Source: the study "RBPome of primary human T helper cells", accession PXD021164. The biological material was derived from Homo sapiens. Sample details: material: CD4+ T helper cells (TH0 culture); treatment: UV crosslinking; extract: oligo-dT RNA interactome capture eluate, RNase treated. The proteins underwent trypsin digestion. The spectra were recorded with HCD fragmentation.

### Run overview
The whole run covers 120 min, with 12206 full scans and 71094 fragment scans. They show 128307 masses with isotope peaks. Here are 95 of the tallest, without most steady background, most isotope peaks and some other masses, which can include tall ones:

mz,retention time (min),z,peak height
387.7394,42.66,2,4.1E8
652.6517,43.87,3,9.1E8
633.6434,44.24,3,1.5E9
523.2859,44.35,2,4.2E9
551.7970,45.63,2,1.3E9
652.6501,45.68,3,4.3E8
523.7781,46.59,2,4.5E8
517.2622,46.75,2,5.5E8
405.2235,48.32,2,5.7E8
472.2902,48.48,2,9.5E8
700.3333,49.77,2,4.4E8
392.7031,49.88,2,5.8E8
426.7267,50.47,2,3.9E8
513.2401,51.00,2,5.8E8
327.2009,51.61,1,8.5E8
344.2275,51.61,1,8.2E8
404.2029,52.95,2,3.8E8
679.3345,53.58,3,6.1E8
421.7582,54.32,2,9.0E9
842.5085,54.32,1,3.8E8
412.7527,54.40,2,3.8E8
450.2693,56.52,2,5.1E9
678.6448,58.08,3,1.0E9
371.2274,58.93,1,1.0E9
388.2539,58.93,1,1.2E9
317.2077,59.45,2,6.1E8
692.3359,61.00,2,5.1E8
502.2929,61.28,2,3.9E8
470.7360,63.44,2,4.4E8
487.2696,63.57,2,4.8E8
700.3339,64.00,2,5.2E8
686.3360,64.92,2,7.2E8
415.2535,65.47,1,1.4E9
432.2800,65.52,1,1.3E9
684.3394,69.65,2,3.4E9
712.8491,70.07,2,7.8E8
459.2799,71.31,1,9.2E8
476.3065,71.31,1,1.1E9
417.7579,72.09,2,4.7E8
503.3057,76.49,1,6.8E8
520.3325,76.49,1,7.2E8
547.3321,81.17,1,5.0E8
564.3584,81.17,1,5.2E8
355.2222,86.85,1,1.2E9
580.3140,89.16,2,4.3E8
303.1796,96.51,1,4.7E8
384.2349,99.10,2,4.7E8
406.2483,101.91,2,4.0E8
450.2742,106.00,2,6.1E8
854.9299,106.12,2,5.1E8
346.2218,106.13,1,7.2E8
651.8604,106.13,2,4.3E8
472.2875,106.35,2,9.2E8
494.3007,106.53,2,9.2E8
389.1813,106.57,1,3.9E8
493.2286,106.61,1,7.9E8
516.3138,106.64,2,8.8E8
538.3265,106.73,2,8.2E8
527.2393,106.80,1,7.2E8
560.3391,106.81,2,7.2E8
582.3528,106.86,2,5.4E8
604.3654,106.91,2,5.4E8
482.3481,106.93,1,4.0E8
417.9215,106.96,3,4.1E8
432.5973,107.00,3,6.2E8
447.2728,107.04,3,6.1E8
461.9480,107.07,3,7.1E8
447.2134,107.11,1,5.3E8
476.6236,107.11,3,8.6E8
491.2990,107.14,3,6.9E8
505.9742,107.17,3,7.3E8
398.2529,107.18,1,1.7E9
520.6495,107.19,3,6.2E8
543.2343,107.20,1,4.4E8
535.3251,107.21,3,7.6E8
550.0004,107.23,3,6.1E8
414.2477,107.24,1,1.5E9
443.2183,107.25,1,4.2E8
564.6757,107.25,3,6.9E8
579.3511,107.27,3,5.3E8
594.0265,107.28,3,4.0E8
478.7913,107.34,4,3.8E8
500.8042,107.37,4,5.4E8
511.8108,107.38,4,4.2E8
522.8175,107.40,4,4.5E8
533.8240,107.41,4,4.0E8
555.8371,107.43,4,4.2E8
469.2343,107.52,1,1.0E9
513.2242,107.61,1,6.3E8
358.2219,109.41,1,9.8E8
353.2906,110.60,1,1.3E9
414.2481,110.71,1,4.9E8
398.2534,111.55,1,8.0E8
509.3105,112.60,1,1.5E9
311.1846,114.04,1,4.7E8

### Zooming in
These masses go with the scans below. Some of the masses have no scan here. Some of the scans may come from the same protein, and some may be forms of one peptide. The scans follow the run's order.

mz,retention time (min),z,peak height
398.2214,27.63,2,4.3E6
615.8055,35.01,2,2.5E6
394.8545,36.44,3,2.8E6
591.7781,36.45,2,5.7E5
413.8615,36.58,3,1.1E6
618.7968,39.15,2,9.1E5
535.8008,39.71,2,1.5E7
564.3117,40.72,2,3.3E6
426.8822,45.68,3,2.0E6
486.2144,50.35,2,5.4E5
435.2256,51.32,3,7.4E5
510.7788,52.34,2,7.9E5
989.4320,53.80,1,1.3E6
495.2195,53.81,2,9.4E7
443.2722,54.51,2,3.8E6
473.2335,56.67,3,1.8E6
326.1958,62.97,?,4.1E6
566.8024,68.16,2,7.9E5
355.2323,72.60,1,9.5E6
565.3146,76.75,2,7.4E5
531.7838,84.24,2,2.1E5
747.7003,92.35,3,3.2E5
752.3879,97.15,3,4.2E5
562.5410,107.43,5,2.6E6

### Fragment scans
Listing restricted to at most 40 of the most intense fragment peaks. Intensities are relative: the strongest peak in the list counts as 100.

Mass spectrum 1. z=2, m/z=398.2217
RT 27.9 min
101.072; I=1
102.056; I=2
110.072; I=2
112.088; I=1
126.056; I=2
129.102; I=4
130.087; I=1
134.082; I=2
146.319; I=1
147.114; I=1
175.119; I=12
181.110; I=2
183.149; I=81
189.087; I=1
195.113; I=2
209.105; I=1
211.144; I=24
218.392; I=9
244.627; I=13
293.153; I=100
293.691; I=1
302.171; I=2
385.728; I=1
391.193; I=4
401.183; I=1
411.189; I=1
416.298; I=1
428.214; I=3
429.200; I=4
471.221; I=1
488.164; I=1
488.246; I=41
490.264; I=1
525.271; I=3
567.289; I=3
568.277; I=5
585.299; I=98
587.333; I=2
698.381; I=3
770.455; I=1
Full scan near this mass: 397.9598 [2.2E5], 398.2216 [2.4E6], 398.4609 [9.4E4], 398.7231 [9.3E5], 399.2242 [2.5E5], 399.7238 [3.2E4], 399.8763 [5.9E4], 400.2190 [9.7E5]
Candidate: PLPPSER - 0.99
From: ATP-dependent RNA helicase DDX3X (DDX3X, O00571) (or a close relative)
Fragment matches:
  102.056 immonium E
  112.088 immonium R-NH3
  175.119 y(1)
  183.149 a(2)
  195.113 int(PP)
  211.144 b(2)
  244.627 y(4)++
  293.153 y(5)++
  391.193 y(3)
  411.189 int(PPSE)
  471.221 y(4)-NH3
  488.246 y(4)
  567.289 y(5)-H2O
  568.277 y(5)-NH3
  585.299 y(5)
  698.381 y(6)

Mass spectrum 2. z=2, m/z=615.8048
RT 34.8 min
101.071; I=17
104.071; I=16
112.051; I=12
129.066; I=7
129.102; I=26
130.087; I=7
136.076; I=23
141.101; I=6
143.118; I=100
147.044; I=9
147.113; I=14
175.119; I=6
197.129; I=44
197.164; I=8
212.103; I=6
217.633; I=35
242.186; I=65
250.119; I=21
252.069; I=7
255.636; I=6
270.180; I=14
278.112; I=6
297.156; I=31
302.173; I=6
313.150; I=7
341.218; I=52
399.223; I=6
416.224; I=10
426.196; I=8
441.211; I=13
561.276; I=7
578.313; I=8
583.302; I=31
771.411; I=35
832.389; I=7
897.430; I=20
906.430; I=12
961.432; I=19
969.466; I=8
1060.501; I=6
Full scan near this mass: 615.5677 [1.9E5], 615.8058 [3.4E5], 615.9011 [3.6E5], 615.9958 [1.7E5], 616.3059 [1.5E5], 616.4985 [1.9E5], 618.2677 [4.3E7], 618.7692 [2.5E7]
Candidate: (cam)-IVEQDTM(ox)PPK - 0.90
From: ATP-dependent RNA helicase DDX3X (DDX3X, O00571) (or a close relative)
Fragment matches:
  101.071 immonium Q
  129.102 y(1)-H2O
  130.087 y(1)-NH3
  143.118 a(1)
  147.113 y(1)
  242.186 a(2)
  270.180 b(2)
  341.218 y(3)
  399.223 b(3)
  832.389 y(7)
  897.430 y(8)-CH4SO
  961.432 y(8)
  1060.501 y(9)

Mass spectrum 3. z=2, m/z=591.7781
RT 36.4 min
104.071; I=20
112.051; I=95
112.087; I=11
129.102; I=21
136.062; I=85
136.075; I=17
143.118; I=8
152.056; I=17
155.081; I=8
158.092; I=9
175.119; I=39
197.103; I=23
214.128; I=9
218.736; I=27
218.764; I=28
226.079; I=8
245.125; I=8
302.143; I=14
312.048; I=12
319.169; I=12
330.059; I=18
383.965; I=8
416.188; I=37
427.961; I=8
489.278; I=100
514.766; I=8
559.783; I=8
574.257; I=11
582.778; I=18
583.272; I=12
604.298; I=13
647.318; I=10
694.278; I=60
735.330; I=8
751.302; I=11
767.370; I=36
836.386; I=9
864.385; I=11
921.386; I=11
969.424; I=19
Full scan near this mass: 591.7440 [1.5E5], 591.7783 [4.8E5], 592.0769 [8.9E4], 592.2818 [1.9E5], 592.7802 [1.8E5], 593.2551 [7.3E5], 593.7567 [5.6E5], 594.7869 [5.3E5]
Candidate: GRSDYDGIGSR - 0.99
From: ATP-dependent RNA helicase DDX3X (DDX3X, O00571)
Fragment matches:
  112.087 immonium R-NH3
  136.075 immonium Y
  158.092 y(1)-NH3
  175.119 y(1)
  197.103 b(2)-NH3
  214.128 b(2)
  245.125 y(2)-NH3
  302.143 y(3)-NH3
  319.169 y(3)
  416.188 b(4)
  489.278 y(5)
  582.778 p-H2O++
  583.272 p-NH3++
  604.298 y(6)
  694.278 b(6)
  751.302 b(7)
  767.370 y(7)
  836.386 a(8)
  864.385 b(8)
  969.424 y(9)

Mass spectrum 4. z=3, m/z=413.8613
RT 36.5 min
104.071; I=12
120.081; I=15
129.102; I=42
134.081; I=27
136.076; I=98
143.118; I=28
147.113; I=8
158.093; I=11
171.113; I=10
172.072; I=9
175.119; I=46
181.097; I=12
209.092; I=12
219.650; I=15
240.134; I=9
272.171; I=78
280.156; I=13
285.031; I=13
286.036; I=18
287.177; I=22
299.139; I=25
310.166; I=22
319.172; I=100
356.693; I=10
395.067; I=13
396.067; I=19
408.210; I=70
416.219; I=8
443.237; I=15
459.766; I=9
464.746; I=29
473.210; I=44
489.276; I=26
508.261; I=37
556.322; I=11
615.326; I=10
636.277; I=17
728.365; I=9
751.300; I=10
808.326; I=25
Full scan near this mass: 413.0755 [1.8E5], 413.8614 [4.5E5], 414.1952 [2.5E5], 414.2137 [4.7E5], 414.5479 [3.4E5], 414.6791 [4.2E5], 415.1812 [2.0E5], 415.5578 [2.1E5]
Candidate: GRSD(cam)YDGIGSR - 0.40; or (cam)-GRSDYDGIGSR - 0.25
The site of the modification is ambiguous.
From: ATP-dependent RNA helicase DDX3X (DDX3X, O00571), if the peptide is right
Fragment matches, assuming the first:
  136.076 immonium Y
  158.093 y(1)-NH3
  175.119 y(1)
  319.172 y(3)
  473.210 b(4)
  489.276 y(5)
  636.277 b(5)
  751.300 b(6)
  808.326 b(7)

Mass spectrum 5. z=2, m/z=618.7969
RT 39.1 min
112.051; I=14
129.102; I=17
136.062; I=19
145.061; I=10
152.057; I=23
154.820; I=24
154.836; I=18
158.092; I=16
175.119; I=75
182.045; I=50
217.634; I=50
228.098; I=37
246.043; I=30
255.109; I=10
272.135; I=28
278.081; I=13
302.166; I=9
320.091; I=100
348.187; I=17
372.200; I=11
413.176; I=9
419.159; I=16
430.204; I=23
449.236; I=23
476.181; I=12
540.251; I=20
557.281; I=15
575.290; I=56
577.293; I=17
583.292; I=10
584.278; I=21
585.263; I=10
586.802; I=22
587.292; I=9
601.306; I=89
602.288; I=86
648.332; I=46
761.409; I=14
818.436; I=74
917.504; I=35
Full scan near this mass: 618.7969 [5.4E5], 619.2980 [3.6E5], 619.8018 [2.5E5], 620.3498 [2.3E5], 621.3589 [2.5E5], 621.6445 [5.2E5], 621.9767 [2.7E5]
Candidate: (cam)-DM(ox)VGIAQTGSGK - 0.55; or D(cam)M(ox)VGIAQTGSGK - 0.35
The site of the modification is ambiguous.
From: Probable ATP-dependent RNA helicase DDX17 (DDX17, Q92841)
Fragment matches, assuming the first:
  129.102 y(1)-H2O
  145.061 a(1)
  320.091 b(2)
  348.187 y(4)
  419.159 b(3)
  449.236 y(5)
  476.181 b(4)
  577.293 y(6)
  586.802 p-CH4SO++
  648.332 y(7)
  761.409 y(8)
  818.436 y(9)
  917.504 y(10)

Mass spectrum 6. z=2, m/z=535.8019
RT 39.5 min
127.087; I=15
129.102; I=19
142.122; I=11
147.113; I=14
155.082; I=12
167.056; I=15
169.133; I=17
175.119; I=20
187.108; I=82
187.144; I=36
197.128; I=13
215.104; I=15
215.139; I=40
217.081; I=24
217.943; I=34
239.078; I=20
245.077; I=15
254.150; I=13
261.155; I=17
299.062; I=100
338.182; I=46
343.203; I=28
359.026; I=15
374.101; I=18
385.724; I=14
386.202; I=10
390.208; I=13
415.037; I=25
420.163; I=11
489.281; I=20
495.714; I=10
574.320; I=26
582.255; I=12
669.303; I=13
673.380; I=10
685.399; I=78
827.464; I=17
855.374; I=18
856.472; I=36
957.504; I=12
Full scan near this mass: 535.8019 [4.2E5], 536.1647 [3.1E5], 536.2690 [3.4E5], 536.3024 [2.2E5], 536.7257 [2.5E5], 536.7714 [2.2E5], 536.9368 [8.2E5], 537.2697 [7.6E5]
Candidate: ITGNPVVTNR - 0.99
From: Helicase MOV-10 (MOV10, Q9HCE1)
Fragment matches:
  175.119 y(1)
  187.144 a(2)
  197.128 b(2)-H2O
  215.139 b(2)
  254.150 b(3)-H2O
  343.203 y(6)++
  386.202 b(4)
  390.208 y(3)
  489.281 y(4)
  685.399 y(6)
  856.472 y(8)
  957.504 y(9)

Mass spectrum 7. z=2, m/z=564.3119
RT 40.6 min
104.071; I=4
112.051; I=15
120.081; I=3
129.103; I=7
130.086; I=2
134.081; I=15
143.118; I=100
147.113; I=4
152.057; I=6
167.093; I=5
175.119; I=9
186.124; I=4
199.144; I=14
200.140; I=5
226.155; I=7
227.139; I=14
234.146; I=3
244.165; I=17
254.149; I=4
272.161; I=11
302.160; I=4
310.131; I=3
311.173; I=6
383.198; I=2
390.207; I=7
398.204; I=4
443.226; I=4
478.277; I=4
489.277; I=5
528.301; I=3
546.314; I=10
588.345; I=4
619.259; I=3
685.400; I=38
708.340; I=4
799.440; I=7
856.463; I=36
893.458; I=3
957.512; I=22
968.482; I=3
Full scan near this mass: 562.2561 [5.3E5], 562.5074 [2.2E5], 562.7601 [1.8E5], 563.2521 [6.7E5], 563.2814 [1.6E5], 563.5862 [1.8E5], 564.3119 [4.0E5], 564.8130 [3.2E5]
Relative to scan 6, this peptide measures about 57.02 Da heavier. Recurring here: that scan's y(1), y(3), y(4), y(6), y(8) and y(9). Moved by the same mass: that scan's b(2) to 272.161, b(4) to 443.226.
Candidate: (cam)-ITGNPVVTNR - 0.85
From: Helicase MOV-10 (MOV10, Q9HCE1)
Fragment matches:
  143.118 a(1)
  175.119 y(1)
  199.144 int(VV)
  244.165 a(2)
  254.149 b(2)-H2O
  272.161 b(2)
  311.173 b(3)-H2O
  390.207 y(3)
  443.226 b(4)
  489.277 y(4)
  588.345 y(5)
  685.400 y(6)
  799.440 y(7)
  856.463 y(8)
  957.512 y(9)

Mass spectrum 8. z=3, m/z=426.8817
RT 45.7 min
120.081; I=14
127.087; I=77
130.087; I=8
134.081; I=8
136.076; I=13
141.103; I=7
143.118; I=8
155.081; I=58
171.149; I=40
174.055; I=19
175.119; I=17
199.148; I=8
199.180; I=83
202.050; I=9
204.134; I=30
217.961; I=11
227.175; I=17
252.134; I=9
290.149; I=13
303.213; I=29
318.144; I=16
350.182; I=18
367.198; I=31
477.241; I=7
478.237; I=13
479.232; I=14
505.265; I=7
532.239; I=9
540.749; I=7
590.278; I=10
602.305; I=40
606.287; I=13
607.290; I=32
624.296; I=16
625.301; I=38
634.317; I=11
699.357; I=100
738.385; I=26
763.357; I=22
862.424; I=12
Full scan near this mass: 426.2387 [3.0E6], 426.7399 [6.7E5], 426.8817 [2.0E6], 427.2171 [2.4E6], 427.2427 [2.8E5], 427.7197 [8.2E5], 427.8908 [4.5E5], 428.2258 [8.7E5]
Candidate: VVW(diox)VEESDKR - 0.90
From: ATP-dependent RNA helicase DDX3X (DDX3X, O00571)
Fragment matches:
  171.149 a(2)
  175.119 y(1)
  199.148 b(2)
  303.213 y(2)
  505.265 y(4)
  532.239 y(8)-NH3++
  540.749 y(8)++
  590.278 y(9)++
  634.317 y(5)
  763.357 y(6)
  862.424 y(7)

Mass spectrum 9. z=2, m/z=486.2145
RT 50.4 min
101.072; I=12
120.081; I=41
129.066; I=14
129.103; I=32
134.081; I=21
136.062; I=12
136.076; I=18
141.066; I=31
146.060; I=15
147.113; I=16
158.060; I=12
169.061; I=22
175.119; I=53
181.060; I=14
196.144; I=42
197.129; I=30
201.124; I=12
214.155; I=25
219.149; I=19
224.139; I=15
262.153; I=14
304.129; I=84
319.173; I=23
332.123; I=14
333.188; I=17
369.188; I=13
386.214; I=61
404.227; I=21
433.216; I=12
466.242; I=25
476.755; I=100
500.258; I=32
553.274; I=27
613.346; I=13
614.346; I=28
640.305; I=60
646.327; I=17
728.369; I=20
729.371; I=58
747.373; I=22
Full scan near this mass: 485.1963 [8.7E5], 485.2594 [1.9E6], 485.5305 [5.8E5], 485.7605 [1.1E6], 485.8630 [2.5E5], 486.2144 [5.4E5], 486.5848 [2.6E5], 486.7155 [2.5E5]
Candidate: D(-h2o)AYSSFGSR - 0.90
From: ATP-dependent RNA helicase DDX3X (DDX3X, O00571) (or a close relative)
Fragment matches:
  120.081 immonium F
  136.076 immonium Y
  141.066 a(2)
  169.061 b(2)
  175.119 y(1)
  262.153 y(2)
  304.129 a(3)
  319.173 y(3)
  332.123 b(3)
  466.242 y(4)
  553.274 y(5)
  640.305 y(6)

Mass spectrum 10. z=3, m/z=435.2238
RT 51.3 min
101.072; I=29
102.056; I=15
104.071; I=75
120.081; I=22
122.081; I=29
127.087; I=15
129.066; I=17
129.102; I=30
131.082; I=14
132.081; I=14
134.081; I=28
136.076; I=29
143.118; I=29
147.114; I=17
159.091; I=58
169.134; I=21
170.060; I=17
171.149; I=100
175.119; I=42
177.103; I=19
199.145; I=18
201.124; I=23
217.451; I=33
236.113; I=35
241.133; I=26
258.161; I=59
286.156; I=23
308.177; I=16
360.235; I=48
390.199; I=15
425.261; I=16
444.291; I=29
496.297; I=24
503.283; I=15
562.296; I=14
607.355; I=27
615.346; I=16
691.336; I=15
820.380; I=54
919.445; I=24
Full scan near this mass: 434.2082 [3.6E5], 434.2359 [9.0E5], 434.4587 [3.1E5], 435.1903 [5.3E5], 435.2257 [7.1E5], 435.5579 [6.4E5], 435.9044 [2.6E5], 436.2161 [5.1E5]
Candidate: VVWVEESDK(cam)R - 0.70
From: ATP-dependent RNA helicase DDX3X (DDX3X, O00571), if the peptide is right
Fragment matches:
  102.056 immonium E
  159.091 immonium W
  171.149 a(2)
  175.119 y(1)
  199.145 b(2)
  360.235 y(2)
  562.296 y(4)
  691.336 y(5)
  820.380 y(6)
  919.445 y(7)

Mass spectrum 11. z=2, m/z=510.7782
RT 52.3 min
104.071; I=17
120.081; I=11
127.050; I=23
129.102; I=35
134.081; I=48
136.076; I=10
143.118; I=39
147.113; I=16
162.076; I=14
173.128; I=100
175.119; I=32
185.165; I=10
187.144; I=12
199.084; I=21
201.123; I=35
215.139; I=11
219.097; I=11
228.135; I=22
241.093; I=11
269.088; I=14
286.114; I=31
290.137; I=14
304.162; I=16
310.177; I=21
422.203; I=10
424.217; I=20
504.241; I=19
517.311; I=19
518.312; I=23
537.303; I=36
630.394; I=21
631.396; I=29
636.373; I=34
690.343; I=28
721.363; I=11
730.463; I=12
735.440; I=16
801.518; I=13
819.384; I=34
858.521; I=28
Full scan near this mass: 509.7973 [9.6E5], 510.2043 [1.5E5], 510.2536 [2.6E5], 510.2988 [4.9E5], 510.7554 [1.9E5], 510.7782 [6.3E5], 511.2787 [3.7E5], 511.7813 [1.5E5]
Candidate: (cam)-NNVVINYK - 0.70
From: Pre-mRNA-processing-splicing factor 8 (PRPF8, Q6P2Q9), if the peptide is right
Fragment matches:
  129.102 y(1)-H2O
  136.076 immonium Y
  147.113 y(1)
  269.088 b(2)-NH3
  286.114 b(2)
  310.177 y(2)
  424.217 y(3)
  537.303 y(4)
  636.373 y(5)
  735.440 y(6)

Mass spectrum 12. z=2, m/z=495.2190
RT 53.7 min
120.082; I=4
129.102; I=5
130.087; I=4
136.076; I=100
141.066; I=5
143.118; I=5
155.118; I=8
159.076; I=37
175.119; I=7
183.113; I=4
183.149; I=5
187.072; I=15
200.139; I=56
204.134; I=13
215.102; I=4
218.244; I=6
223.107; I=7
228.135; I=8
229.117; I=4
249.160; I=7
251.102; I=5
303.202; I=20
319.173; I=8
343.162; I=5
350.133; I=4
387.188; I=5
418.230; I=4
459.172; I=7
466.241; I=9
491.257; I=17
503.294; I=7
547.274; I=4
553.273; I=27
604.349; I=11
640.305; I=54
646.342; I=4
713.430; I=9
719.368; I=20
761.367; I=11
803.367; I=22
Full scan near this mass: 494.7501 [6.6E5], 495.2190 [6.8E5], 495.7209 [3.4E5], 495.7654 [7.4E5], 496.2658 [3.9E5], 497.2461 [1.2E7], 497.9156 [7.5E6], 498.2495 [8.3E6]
Against scan 9, the neutral mass is about 18.01 Da heavier. Recurring here: scan 9's y(1), y(3), y(4), y(5) and y(6). Shifted by that mass: that scan's b(2) to 187.072, b(3) to 350.133.
Candidate: DAYSSFGSR - 0.99
From: ATP-dependent RNA helicase DDX3X (DDX3X, O00571) (or a close relative)
Fragment matches:
  120.082 immonium F
  136.076 immonium Y
  159.076 a(2)
  175.119 y(1)
  187.072 b(2)
  223.107 int(YS-CO)
  251.102 int(YS)
  319.173 y(3)
  350.133 b(3)
  466.241 y(4)
  553.273 y(5)
  640.305 y(6)
  803.367 y(7)

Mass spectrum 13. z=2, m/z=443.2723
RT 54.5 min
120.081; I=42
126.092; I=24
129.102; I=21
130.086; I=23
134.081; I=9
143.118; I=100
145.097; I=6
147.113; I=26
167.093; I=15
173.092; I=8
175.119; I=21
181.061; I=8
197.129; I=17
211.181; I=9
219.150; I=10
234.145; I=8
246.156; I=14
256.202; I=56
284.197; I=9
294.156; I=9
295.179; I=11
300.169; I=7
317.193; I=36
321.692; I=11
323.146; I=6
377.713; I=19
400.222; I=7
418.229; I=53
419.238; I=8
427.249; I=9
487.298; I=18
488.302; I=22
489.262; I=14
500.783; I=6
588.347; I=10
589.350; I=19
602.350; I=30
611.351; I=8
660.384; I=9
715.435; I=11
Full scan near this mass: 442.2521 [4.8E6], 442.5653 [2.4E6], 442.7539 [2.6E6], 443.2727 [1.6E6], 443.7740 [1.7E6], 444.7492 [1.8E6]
Candidate: (cam)-LLLAPSSK - 0.90
From: Helicase MOV-10 (MOV10, Q9HCE1)
Fragment matches:
  129.102 y(1)-H2O
  130.086 y(1)-NH3
  143.118 a(1)
  147.113 y(1)
  234.145 y(2)
  256.202 a(2)
  284.197 b(2)
  400.222 y(4)-H2O
  418.229 y(4)
  489.262 y(5)
  602.350 y(6)
  715.435 y(7)

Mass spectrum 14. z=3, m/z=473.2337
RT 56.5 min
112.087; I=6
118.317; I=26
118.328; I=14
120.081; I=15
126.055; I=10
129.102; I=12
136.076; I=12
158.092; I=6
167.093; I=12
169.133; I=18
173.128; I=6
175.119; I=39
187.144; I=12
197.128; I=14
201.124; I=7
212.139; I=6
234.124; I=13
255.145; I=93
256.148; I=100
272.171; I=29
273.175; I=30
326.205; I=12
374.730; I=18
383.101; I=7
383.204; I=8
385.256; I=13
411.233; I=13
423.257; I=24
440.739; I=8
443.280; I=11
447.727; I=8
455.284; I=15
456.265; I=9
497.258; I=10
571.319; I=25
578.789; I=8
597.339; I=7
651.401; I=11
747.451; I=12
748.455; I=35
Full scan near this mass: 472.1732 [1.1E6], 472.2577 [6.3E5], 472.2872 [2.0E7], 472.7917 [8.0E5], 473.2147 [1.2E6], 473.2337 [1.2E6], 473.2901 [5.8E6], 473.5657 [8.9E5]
Candidate: NFYVEH(cam)PEVAR - 0.70
From: Probable ATP-dependent RNA helicase DDX17 (DDX17, Q92841), if the peptide is right
Fragment matches:
  112.087 immonium R-NH3
  120.081 immonium F
  136.076 immonium Y
  158.092 y(1)-NH3
  175.119 y(1)
  234.124 a(2)
  383.204 y(6)++
  447.727 y(7)++
  497.258 y(8)++
  571.319 y(5)
  578.789 y(9)++

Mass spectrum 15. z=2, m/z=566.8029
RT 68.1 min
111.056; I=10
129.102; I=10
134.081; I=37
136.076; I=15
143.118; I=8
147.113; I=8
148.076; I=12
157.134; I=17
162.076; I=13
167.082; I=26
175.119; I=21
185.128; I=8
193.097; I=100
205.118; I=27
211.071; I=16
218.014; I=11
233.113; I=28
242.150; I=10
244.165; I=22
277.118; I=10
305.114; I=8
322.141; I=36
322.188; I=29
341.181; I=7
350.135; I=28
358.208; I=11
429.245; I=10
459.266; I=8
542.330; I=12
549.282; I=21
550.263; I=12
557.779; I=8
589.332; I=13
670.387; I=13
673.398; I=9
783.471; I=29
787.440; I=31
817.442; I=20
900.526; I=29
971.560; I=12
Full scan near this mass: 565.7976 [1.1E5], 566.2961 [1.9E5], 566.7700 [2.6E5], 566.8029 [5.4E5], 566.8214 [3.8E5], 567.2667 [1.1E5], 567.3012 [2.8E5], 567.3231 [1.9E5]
Candidate: (cam)-YELQLANPK - 0.45; or YE(cam)LQLANPK - 0.30
The site of the modification is ambiguous.
From: Pre-mRNA-processing-splicing factor 8 (PRPF8, Q6P2Q9), if the peptide is right
Fragment matches, assuming the first:
  129.102 y(1)-H2O
  136.076 immonium Y
  147.113 y(1)
  193.097 a(1)
  244.165 y(2)
  322.141 a(2)
  341.181 y(3)-NH3
  350.135 b(2)
  358.208 y(3)
  429.245 y(4)
  542.330 y(5)
  670.387 y(6)
  783.471 y(7)

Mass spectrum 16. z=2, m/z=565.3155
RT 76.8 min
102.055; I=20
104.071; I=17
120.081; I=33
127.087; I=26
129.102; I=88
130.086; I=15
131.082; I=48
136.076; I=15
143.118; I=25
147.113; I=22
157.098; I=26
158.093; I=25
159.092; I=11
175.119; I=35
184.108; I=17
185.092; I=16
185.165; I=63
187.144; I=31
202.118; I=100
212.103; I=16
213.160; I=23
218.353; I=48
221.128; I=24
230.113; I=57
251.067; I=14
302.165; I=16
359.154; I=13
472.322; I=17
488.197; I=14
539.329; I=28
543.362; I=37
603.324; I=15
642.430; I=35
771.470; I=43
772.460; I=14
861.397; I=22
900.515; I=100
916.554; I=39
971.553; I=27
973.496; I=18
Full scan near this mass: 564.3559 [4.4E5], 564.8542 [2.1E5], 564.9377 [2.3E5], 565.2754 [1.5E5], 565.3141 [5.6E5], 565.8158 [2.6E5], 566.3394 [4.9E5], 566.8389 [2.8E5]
Candidate: (cam)-TAEEVAALIR - 0.85
From: Pre-mRNA-processing-splicing factor 8 (PRPF8, Q6P2Q9)
Fragment matches:
  102.055 immonium E
  131.082 a(1)
  158.093 y(1)-NH3
  175.119 y(1)
  202.118 a(2)
  212.103 b(2)-H2O
  230.113 b(2)
  359.154 b(3)
  472.322 y(4)
  488.197 b(4)
  543.362 y(5)
  642.430 y(6)
  771.470 y(7)
  900.515 y(8)
  971.553 y(9)

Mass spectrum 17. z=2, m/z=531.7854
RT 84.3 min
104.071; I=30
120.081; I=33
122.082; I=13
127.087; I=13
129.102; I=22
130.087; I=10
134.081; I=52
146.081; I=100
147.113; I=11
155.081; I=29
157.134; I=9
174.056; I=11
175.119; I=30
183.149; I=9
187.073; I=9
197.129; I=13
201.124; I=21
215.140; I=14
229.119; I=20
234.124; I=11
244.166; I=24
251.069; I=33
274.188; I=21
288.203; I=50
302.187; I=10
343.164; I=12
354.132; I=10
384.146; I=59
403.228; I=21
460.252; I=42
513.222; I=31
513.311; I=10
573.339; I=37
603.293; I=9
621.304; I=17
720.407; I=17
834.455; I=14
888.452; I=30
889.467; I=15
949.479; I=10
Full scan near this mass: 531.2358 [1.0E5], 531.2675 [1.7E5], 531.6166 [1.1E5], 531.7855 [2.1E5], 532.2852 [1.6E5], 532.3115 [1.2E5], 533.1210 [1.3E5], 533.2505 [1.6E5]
Candidate: LDNFLGEVR - 0.90
From: Microtubule-actin cross-linking factor 1, isoforms 1/2/3/4/5 (MACF1, Q9UPN3)
Fragment matches:
  120.081 immonium F
  175.119 y(1)
  201.124 a(2)
  229.119 b(2)
  274.188 y(2)
  343.164 b(3)
  403.228 y(3)
  460.252 y(4)
  573.339 y(5)
  720.407 y(6)
  834.455 y(7)
  888.452 b(8)
  949.479 y(8)

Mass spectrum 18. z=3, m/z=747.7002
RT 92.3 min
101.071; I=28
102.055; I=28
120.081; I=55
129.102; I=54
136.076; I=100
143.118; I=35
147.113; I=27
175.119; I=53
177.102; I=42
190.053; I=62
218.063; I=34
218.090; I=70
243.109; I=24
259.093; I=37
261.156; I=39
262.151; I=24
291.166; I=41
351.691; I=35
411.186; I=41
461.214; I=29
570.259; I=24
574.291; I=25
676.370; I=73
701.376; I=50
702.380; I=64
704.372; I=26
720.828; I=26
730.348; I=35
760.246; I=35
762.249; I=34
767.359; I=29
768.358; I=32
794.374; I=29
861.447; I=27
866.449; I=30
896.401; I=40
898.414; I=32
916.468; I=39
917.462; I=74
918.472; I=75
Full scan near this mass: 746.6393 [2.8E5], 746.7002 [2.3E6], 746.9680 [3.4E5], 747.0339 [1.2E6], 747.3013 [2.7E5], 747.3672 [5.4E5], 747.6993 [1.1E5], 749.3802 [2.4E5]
Candidate: EELGLIEQAYDNPH(cam)EALSR - 0.30; or EELGLIEQAYDNPHE(cam)ALSR - 0.10
The site of the modification is ambiguous.
From: Pre-mRNA-processing-splicing factor 8 (PRPF8, Q6P2Q9), if the peptide is right
Fragment matches, assuming the first:
  101.071 immonium Q
  102.055 a(1)
  136.076 immonium Y
  175.119 y(1)
  259.093 b(2)
  262.151 y(2)
  411.186 b(4)-H2O
  720.828 y(12)-NH3++
  866.449 y(7)
  898.414 b(15)++

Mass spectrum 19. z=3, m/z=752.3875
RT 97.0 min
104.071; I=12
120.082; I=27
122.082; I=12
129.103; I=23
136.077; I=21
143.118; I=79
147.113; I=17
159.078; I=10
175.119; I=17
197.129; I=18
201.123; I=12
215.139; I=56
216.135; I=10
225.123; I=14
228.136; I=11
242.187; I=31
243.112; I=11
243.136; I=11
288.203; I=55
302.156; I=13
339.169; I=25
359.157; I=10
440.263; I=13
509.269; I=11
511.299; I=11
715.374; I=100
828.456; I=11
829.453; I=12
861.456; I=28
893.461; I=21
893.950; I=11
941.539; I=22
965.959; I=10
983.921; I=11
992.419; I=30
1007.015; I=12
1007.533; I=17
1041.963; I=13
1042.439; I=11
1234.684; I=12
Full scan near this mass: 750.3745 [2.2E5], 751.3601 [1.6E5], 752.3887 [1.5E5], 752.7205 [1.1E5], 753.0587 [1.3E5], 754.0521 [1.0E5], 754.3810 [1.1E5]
Candidate: ELGGLGM(ox)LSM(ox)GHVLIPQSDLR - 0.40
From: Pre-mRNA-processing-splicing factor 8 (PRPF8, Q6P2Q9), if the peptide is right
Fragment matches:
  175.119 y(1)
  201.123 int(LS)
  215.139 a(2)
  225.123 b(2)-H2O
  228.136 int(LGG)
  243.136 b(2)
  288.203 y(2)
  339.169 b(4)-H2O
  509.269 b(6)-H2O
  715.374 y(6)
  828.456 y(7)
  829.453 y(7) isotope
  861.456 y(16)-CH4SO++
  893.461 y(16)++
  941.539 y(8)
  1007.015 y(19)++
  1234.684 y(11)

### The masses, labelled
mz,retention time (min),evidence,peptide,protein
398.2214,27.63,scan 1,PLPPSER,DDX3X (or a close relative)
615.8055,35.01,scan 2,(cam)-IVEQDTM(ox)PPK,DDX3X (or a close relative)
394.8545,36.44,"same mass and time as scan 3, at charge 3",GRSDYDGIGSR,DDX3X
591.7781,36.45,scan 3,GRSDYDGIGSR,DDX3X
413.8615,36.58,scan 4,GRSD(cam)YDGIGSR (only a guess),"DDX3X, if the peptide is right"
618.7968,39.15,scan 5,(cam)-DM(ox)VGIAQTGSGK (site uncertain),DDX17
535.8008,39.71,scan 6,ITGNPVVTNR,MOV10
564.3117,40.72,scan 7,(cam)-ITGNPVVTNR,MOV10
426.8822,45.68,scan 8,VVW(diox)VEESDKR,DDX3X
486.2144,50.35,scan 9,D(-h2o)AYSSFGSR,DDX3X (or a close relative)
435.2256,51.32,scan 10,VVWVEESDK(cam)R (uncertain),"DDX3X, if the peptide is right"
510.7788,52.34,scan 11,(cam)-NNVVINYK (uncertain),"PRPF8, if the peptide is right"
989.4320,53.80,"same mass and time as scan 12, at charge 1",DAYSSFGSR,DDX3X (or a close relative)
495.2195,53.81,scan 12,DAYSSFGSR,DDX3X (or a close relative)
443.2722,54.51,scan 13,(cam)-LLLAPSSK,MOV10
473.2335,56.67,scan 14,NFYVEH(cam)PEVAR (uncertain),"DDX17, if the peptide is right"
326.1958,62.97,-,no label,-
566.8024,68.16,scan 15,(cam)-YELQLANPK (only a guess),"PRPF8, if the peptide is right"
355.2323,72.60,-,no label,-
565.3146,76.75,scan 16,(cam)-TAEEVAALIR,PRPF8
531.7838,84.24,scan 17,LDNFLGEVR,MACF1
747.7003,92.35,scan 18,EELGLIEQAYDNPH(cam)EALSR (only a guess),"PRPF8, if the peptide is right"
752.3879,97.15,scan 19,ELGGLGM(ox)LSM(ox)GHVLIPQSDLR (only a guess),"PRPF8, if the peptide is right"
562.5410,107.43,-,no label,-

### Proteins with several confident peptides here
- Scans 1, 2, 3, 8, 9 and 12: 5 peptides of ATP-dependent RNA helicase DDX3X (DDX3X, O00571). These scans cover residues 67-75, 100-110, 139-145, 364-373 and 419-428 of its 662 residues. 3 of the peptides could also come from a close relative. Scans 4 and 10 may belong here too.
- Scans 6, 7 and 13: 2 peptides of Helicase MOV-10 (MOV10, Q9HCE1). These scans cover residues 261-270 and 809-816 of its 1003 residues.